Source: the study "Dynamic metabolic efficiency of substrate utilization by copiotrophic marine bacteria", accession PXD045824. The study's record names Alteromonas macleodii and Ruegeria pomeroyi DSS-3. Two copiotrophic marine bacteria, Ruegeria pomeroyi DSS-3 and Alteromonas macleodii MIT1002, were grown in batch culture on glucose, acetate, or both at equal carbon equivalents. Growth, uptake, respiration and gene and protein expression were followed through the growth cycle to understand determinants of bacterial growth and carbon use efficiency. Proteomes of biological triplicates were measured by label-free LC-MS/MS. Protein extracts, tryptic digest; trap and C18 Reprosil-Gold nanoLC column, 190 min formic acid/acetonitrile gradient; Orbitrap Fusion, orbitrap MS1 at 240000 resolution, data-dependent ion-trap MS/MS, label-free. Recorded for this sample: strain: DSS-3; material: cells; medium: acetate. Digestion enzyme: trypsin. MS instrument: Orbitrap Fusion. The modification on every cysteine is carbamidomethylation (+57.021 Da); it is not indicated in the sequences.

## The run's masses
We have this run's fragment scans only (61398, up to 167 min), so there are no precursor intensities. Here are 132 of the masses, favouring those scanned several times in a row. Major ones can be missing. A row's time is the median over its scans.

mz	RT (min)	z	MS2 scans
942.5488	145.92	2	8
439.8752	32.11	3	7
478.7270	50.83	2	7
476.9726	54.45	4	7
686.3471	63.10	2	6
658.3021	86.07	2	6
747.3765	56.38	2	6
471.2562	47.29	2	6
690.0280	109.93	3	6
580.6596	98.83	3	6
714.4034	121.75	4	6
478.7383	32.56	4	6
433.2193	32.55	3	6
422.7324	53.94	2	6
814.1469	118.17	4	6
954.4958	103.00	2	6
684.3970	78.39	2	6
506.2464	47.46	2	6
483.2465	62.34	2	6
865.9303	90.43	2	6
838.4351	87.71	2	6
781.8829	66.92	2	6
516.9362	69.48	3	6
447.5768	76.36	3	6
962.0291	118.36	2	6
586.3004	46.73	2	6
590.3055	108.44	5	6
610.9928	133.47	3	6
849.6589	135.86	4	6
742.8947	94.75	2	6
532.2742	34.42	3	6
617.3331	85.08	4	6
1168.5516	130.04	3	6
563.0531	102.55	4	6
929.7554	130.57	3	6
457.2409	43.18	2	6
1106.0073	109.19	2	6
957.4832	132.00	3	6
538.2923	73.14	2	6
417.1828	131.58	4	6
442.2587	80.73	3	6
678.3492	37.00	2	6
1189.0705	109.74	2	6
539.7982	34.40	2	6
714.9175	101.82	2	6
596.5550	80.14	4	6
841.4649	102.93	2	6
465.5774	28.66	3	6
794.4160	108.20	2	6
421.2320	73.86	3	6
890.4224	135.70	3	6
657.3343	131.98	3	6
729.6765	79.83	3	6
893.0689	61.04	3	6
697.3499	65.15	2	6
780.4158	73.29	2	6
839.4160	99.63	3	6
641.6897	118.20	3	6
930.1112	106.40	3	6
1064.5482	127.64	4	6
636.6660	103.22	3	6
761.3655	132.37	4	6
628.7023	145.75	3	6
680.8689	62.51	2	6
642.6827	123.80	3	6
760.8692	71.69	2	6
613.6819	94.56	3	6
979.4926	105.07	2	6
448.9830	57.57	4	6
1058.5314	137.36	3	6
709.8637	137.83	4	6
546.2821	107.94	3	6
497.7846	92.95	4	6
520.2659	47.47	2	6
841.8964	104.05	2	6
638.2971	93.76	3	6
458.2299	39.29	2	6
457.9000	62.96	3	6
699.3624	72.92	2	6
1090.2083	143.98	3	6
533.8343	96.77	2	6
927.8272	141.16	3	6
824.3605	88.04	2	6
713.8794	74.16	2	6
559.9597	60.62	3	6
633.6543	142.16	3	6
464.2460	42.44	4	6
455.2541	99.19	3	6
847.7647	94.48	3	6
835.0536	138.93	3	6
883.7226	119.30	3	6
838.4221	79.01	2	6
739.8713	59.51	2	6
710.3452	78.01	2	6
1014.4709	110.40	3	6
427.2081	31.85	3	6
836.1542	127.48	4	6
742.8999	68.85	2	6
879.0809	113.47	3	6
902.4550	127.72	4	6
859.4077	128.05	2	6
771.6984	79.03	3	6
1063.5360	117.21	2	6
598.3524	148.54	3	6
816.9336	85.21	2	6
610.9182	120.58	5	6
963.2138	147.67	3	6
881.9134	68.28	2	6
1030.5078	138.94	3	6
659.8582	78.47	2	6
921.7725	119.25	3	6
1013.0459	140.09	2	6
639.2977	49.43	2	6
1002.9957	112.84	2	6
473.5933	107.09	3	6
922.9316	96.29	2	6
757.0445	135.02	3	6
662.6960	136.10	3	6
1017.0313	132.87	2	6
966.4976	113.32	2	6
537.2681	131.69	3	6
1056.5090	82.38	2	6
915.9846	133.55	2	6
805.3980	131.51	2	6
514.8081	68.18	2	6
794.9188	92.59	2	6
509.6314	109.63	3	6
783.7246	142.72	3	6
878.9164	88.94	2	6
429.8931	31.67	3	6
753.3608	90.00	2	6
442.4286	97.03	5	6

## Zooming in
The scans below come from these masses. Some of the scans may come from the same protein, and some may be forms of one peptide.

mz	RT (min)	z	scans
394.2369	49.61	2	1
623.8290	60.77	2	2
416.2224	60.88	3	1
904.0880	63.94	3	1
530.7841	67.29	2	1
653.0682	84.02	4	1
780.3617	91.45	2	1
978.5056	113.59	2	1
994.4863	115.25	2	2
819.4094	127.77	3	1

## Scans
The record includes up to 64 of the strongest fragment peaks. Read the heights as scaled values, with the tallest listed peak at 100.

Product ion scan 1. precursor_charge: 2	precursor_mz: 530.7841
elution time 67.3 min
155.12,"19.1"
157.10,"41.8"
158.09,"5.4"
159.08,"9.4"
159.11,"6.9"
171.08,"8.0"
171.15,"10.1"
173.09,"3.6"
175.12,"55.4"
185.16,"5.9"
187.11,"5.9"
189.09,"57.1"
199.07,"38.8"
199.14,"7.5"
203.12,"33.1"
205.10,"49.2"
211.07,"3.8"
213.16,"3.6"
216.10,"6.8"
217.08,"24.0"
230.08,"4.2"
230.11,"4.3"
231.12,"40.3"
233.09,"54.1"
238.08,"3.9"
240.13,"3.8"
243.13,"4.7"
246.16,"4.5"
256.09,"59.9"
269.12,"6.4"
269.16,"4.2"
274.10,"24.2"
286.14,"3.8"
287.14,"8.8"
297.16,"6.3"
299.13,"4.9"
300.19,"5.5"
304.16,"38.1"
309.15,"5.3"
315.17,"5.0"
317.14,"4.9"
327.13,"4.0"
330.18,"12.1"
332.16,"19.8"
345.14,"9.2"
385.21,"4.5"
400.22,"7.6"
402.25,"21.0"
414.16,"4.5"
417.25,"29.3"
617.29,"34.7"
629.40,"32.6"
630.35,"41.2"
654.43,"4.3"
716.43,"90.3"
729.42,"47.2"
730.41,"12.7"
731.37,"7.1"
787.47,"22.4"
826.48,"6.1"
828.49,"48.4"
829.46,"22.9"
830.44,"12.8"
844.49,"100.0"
Fragment ions: 175.12 (y1); 304.16 (y2); 417.25 (y3); 629.40 (y5); 716.43 (y6); 787.47 (y7); 844.49 (y8); 217.08 (b2); 274.10 (b3); 345.14 (b4); 158.09 (y1-NH3); 287.14 (y2-NH3); 400.22 (y3-NH3); 826.48 (y8-H2O); 199.07 (b2-H2O); 256.09 (b3-H2O); 327.13 (b4-H2O); 414.16 (b5-H2O); 189.09 (a2); 317.14 (a4); 159.08 (int TG); 159.11 (int SV-CO); 185.16 (int VI-CO); 187.11 (int SV); 213.16 (int VI); 216.10 (int GAS); 230.11 (int TGA); 243.13 (int LE); 300.19 (int SVI); 315.17 (int GASV)
What it could be:
* DTGASVILER | 99%
From: Outer membrane protein, OmpH family (SPO1671, Q5LSU5)
Likely interfering peptide: TMVVVEGVAR (2+, m/z 530.80): 233.09 (b2); 246.16 (y2); 332.16 (b3); 402.25 (y4); 729.42 (y7); 828.49 (y8)

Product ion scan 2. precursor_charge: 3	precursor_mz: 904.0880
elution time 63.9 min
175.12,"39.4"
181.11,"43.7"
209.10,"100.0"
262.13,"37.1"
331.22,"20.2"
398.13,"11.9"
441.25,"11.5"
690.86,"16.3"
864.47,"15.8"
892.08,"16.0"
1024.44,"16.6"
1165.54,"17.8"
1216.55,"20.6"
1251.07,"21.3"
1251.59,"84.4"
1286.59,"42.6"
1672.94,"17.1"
Fragment ions: 175.12 (y1); 331.22 (y2); 441.25 (y7^2); 690.86 (y11^2); 1251.07 (y22^2); 1286.59 (y23^2); 209.10 (b2); 864.47 (y7-NH3); 262.13 (b3-H2O); 181.11 (a2)
What it could be:
* HAATCSVNSNDTAPCIEPLPQDRR as its M+1 isotope | 90%

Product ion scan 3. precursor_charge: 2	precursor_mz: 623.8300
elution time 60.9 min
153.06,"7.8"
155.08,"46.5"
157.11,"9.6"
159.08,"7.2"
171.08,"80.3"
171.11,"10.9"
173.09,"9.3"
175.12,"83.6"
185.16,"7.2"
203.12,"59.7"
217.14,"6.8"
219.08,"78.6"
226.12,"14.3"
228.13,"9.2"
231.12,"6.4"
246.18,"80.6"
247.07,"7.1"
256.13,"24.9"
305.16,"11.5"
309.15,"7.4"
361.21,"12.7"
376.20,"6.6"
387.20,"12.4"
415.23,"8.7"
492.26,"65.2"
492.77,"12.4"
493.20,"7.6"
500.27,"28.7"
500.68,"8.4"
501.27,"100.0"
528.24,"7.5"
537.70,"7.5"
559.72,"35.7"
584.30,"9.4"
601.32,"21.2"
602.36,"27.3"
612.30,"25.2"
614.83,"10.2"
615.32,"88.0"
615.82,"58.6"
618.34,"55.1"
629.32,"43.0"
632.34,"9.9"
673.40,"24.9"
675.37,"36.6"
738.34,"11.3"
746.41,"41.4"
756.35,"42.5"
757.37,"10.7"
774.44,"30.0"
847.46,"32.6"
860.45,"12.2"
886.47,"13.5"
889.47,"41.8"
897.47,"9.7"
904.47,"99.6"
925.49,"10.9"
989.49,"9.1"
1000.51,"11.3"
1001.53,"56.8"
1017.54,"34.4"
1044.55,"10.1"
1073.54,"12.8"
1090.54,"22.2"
Fragment ions: 175.12 (y1); 618.34 (y5); 860.45 (y7); 989.49 (y8); 1090.54 (y9); 387.20 (b3); 629.32 (b5); 925.49 (b8); 157.11 (y1-H2O); 305.16 (y2-NH3); 376.20 (y3-NH3); 601.32 (y5-NH3); 1073.54 (y9-NH3); 612.30 (b5-NH3); 897.47 (a8); 614.83 (parent-H2O^2); 615.32 (parent-NH3^2)
What it could be:
* RTELEPQAFR | 99%
From: Outer membrane protein, OmpH family (SPO1671, Q5LSU5)

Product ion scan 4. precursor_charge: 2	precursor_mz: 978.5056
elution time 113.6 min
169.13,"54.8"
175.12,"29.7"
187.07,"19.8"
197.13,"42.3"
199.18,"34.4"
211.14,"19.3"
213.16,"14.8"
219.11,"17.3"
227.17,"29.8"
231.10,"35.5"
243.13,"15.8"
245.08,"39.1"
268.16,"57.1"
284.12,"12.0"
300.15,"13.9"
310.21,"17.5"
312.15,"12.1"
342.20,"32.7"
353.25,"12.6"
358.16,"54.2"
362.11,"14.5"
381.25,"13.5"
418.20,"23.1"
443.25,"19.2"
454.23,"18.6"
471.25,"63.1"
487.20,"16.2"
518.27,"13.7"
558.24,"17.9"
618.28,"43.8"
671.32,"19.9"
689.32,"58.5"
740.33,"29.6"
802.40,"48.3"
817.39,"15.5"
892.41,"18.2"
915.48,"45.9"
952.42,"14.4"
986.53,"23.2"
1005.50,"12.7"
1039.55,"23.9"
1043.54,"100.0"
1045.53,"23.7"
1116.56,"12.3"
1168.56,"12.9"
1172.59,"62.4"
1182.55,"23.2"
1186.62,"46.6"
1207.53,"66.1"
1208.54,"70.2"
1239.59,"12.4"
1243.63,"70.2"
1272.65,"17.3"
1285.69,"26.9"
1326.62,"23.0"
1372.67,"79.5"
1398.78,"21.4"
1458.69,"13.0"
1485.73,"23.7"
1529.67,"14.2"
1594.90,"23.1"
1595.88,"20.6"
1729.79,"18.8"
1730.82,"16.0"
Fragment ions: 175.12 (y1); 418.20 (y3); 618.28 (y5); 689.32 (y6); 802.40 (y7); 915.48 (y8); 986.53 (y9); 1043.54 (y10); 1172.59 (y11); 1243.63 (y12); 1372.67 (y13); 1485.73 (y14); 227.17 (b2); 342.20 (b3); 471.25 (b4); 199.18 (a2); 443.25 (a4); 187.07 (int EG); 243.13 (int EI); 245.08 (int DE); 358.16 (int IDE); 487.20 (int DEIE)
What it could be:
* IIDEIEAEGALLAAENER | 90%
From: Outer membrane protein, OmpH family (SPO1671, Q5LSU5)

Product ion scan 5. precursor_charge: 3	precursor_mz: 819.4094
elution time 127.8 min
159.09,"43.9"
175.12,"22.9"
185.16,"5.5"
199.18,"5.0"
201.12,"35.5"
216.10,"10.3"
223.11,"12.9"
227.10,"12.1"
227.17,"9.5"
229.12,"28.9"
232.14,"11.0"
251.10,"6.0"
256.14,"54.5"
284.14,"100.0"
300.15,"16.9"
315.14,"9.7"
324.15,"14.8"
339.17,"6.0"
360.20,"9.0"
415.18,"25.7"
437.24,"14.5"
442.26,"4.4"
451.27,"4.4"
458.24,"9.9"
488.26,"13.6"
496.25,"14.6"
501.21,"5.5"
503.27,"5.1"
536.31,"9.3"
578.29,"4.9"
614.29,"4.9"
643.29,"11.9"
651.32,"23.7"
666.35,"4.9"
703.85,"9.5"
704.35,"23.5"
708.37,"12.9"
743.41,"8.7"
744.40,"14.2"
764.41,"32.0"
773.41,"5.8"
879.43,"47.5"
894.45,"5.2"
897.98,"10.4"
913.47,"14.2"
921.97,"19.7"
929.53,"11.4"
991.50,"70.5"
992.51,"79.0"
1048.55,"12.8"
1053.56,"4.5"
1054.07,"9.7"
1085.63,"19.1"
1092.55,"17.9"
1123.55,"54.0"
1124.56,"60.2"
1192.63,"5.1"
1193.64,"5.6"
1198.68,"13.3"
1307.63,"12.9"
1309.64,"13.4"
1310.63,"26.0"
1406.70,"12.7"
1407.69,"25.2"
Fragment ions: 175.12 (y1); 451.27 (y3); 708.37 (y5); 894.45 (y6); 991.50 (y7); 496.25 (y7^2); 1092.55 (y8); 1307.63 (y10); 1406.70 (y11); 703.85 (y11^2); 921.97 (y15^2); 229.12 (b2); 300.15 (b3); 614.29 (b5); 913.47 (y15-NH3^2); 201.12 (a2); 324.15 (int PPE); 437.24 (int PPEI); 501.21 (int DAWQ); 536.31 (int PPEIV); 159.09 (immonium W)
What it could be:
* IDAWQPPEIVSQTPWQEIYR | 99%
From: Dihydroxy-acid dehydratase, putative (SPO2410, Q5LQS8)
Likely interfering peptide: DIPWMIDLYQQGR (2+, m/z 817.90): 232.14 (y2); 360.20 (y3); 488.26 (y4); 643.29 (b5); 651.32 (y5); 764.41 (y6); 879.43 (y7); 992.51 (y8); 1123.55 (y9); 1309.64 (y10)

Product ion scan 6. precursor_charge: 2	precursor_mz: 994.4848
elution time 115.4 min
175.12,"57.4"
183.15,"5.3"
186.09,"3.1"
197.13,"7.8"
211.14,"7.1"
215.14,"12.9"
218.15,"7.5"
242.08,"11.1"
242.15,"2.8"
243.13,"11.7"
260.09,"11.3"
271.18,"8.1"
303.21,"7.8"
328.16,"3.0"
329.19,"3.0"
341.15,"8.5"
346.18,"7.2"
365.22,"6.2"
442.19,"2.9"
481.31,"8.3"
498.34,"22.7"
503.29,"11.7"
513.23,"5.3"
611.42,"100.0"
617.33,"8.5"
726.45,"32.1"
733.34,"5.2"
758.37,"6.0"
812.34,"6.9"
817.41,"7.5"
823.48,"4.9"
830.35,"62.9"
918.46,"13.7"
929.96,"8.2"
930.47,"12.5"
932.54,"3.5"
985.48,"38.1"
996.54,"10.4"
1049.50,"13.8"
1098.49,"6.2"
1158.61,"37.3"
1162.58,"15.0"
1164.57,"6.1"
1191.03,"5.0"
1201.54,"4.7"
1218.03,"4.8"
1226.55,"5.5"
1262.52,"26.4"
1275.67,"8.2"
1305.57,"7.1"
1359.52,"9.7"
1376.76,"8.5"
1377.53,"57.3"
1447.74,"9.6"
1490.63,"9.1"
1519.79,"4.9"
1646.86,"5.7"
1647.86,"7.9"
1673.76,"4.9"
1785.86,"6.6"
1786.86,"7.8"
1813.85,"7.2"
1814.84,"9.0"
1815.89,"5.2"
Fragment ions: none
What it could be: no confident match

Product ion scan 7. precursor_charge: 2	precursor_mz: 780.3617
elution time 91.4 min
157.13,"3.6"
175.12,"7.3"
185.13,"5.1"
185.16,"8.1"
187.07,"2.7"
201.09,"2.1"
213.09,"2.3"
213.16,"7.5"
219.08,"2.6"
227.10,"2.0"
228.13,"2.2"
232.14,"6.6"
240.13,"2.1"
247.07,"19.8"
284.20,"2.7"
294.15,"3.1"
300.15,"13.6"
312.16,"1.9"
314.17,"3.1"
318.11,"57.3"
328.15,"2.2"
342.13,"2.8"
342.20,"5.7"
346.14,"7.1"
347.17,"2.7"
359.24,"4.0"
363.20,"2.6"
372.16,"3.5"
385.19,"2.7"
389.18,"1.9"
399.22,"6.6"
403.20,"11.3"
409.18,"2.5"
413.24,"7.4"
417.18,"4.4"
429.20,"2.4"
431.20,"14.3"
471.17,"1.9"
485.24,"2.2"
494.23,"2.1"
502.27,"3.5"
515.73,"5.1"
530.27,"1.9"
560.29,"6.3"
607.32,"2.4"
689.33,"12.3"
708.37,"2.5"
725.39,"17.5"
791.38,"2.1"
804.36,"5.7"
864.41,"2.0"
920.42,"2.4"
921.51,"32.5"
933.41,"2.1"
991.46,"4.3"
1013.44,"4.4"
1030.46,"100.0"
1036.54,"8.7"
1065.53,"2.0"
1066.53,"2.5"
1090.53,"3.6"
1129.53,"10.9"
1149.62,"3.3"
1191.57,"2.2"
Fragment ions: 175.12 (y1); 560.29 (y4); 689.33 (y5); 804.36 (y6); 933.41 (y7); 1030.46 (y8); 515.73 (y8^2); 1129.53 (y9); 247.07 (b2); 318.11 (b3); 431.20 (b4); 530.27 (b5); 1013.44 (y8-NH3); 219.08 (a2); 403.20 (a4); 502.27 (a5); 157.13 (int AL-CO); 185.13 (int AL); 185.16 (int LV-CO); 187.07 (int DA); 213.16 (int LV); 227.10 (int PE); 284.20 (int ALV); 300.15 (int DAL); 342.13 (int PED); 399.22 (int DALV); 471.17 (int PEDE)
What it could be:
* MDALVPEDEWQAR | 99%
From: Dihydroxy-acid dehydratase, putative (SPO2410, Q5LQS8)
Likely interfering peptide: AGFDTSGQSVLFDGR (2+, m/z 778.87): 232.14 (y2); 347.17 (y3); 494.23 (y4); 607.32 (y5); 1065.53 (y10)

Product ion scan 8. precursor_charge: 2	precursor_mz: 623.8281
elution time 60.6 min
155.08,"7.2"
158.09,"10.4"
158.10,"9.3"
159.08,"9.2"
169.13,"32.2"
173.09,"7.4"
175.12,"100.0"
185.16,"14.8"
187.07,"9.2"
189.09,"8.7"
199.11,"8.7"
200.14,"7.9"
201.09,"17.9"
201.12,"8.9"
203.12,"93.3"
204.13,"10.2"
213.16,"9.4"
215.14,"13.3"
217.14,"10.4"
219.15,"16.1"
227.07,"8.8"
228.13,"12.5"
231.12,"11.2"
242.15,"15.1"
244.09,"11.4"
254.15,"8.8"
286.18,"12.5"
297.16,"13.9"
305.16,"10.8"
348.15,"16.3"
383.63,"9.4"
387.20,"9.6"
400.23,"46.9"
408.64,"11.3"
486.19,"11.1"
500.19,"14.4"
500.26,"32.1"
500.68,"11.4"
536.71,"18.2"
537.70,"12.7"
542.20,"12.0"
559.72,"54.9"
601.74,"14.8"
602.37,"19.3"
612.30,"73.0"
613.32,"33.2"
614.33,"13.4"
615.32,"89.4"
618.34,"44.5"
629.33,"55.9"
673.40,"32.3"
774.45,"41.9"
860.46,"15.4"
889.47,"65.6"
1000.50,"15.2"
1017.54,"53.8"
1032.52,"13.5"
Same precursor as scan 3 and at about the same time. The peaks in common include that scan's b3, b5, y1, y5 and y7.
Fragment ions: 175.12 (y1); 618.34 (y5); 860.46 (y7); 387.20 (b3); 629.33 (b5); 158.09 (y1-NH3); 305.16 (y2-NH3); 612.30 (b5-NH3); 615.32 (parent-NH3^2); 297.16 (int PQA)
What it could be:
* RTELEPQAFR | 85%
From: Outer membrane protein, OmpH family (SPO1671, Q5LSU5)

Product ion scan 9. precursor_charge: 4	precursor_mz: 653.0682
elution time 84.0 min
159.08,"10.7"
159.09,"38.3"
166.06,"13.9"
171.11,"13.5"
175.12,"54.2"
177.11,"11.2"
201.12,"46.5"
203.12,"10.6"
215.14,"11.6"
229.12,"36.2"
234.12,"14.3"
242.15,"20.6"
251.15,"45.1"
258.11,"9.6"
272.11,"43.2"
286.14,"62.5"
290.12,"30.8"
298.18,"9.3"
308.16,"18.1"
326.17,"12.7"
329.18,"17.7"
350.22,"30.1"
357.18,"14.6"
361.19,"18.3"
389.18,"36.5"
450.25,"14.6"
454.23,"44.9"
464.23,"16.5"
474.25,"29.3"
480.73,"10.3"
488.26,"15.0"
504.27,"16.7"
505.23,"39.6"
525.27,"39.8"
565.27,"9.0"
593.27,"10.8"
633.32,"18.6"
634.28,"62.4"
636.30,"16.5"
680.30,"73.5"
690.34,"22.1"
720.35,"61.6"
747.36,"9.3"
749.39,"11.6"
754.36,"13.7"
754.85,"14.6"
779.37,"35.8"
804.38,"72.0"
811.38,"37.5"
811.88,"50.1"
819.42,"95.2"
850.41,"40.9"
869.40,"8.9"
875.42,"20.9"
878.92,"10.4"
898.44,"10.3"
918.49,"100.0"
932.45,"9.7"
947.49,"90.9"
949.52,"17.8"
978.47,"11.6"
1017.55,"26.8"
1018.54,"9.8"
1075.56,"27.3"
Fragment ions: 175.12 (y1); 505.23 (y4); 634.28 (y5); 747.36 (y6); 804.38 (y7); 875.42 (y8); 251.15 (b2); 350.22 (b3); 690.34 (b13^2); 754.36 (b15^2); 811.38 (b16^2); 565.27 (b11-H2O^2); 242.15 (int LAG); 272.11 (int TMG-H2O); 290.12 (int TMG); 811.88 (b16^2 13C)
What it could be:
* IHVQAMTATGHTMGANLAGIESQDR | 90%
From: Dihydroxy-acid dehydratase, putative (SPO2410, Q5LQS8)
Likely interfering peptide: VEGAPTLADFQR (2+, m/z 652.33): 229.12 (b2); 286.14 (b3); 357.18 (b4); 450.25 (y3); 454.23 (b5); 636.30 (y5); 749.39 (y6); 947.49 (y8); 1075.56 (y10)

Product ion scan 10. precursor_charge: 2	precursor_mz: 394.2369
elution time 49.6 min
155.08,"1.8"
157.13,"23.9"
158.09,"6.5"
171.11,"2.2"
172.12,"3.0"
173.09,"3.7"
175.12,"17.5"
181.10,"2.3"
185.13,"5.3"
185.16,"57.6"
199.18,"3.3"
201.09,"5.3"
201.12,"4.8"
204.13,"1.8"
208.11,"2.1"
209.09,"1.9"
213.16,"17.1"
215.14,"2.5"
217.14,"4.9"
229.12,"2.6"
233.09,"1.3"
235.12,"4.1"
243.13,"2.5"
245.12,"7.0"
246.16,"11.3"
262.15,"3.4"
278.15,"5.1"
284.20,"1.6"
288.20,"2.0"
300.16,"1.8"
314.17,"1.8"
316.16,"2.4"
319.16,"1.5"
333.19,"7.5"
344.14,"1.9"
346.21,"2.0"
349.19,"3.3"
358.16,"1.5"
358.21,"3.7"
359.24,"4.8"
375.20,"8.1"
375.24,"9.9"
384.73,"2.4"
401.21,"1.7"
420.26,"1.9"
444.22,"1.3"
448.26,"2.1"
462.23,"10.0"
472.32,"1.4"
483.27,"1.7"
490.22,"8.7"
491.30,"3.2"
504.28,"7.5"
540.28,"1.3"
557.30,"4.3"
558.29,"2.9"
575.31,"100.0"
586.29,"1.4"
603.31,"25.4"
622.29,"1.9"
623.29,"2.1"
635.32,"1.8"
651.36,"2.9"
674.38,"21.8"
Fragment ions: 175.12 (y1); 262.15 (y2); 375.24 (y3); 504.28 (y4); 575.31 (y5); 674.38 (y6); 213.16 (b2); 284.20 (b3); 158.09 (y1-NH3); 245.12 (y2-NH3); 358.21 (y3-NH3); 557.30 (y5-H2O); 558.29 (y5-NH3); 185.16 (a2); 171.11 (int VA); 173.09 (int AE-CO); 201.09 (int AE); 201.12 (int LS); 215.14 (int EL-CO); 243.13 (int EL); 300.16 (int VAE); 314.17 (int AEL)
What it could be:
* IVAELSR | 65%
* LVIEASR | 30%
From: Outer membrane protein, OmpH family (SPO1671, Q5LSU5), if the peptide is right

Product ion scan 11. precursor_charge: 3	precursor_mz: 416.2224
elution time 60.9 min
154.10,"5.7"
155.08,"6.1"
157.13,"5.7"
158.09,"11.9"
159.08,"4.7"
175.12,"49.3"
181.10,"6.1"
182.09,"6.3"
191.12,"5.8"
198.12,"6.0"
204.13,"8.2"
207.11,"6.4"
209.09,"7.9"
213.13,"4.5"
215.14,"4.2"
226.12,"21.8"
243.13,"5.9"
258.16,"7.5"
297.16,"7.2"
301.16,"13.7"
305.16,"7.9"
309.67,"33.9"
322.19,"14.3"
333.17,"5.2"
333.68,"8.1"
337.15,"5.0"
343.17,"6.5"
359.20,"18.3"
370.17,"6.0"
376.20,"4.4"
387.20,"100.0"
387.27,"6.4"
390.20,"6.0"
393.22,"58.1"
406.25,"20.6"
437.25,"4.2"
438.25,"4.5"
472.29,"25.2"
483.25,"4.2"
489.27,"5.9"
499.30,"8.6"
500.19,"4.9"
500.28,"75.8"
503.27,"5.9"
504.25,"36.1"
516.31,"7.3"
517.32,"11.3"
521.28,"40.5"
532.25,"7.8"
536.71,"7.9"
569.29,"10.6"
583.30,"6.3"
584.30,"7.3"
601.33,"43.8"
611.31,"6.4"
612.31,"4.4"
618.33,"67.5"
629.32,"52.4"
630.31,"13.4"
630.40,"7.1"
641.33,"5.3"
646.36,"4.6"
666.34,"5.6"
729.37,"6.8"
Same neutral mass as scan 3, in a different charge state and at about the same time. Recurring here: that scan's b3, b5, y1 and y5.
Fragment ions: 175.12 (y1); 322.19 (y2); 393.22 (y3); 521.28 (y4); 618.33 (y5); 309.67 (y5^2); 258.16 (b2); 387.20 (b3); 500.28 (b4); 629.32 (b5); 158.09 (y1-NH3); 305.16 (y2-NH3); 376.20 (y3-NH3); 503.27 (y4-H2O); 504.25 (y4-NH3); 301.16 (y5-NH3^2); 729.37 (y6-H2O); 370.17 (b3-NH3); 483.25 (b4-NH3); 611.31 (b5-H2O); 359.20 (a3); 472.29 (a4); 601.33 (a5); 198.12 (int PQ-CO); 215.14 (int EL-CO); 226.12 (int PQ); 243.13 (int EL); 297.16 (int PQA)
What it could be:
* RTELEPQAFR | 99%
From: Outer membrane protein, OmpH family (SPO1671, Q5LSU5)

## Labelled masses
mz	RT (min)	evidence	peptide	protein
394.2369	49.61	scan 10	IVAELSR (uncertain)	Outer membrane protein, OmpH family (Q5LSU5), if the peptide is right
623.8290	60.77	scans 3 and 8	RTELEPQAFR	Outer membrane protein, OmpH family (Q5LSU5)
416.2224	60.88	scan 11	RTELEPQAFR	Outer membrane protein, OmpH family (Q5LSU5)
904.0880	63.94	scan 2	HAATCSVNSNDTAPCIEPLPQDRR as its M+1 isotope	-
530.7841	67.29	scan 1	DTGASVILER	Outer membrane protein, OmpH family (Q5LSU5)
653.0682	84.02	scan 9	IHVQAMTATGHTMGANLAGIESQDR	Dihydroxy-acid dehydratase, putative (Q5LQS8)
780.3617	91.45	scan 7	MDALVPEDEWQAR	Dihydroxy-acid dehydratase, putative (Q5LQS8)
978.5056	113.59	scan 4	IIDEIEAEGALLAAENER	Outer membrane protein, OmpH family (Q5LSU5)
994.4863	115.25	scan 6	unknown	-
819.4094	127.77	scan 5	IDAWQPPEIVSQTPWQEIYR	Dihydroxy-acid dehydratase, putative (Q5LQS8)

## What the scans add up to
- Scans 1, 3, 4, 8 and 11: 3 peptides of Outer membrane protein, OmpH family (SPO1671, Q5LSU5). These scans cover residues 57-74, 90-99 and 148-157 of its 190 residues. Scan 10 may belong here too.
- Scans 5, 7 and 9: 3 peptides of Dihydroxy-acid dehydratase, putative (SPO2410, Q5LQS8). These scans cover residues 344-368 and 531-563 of its 593 residues.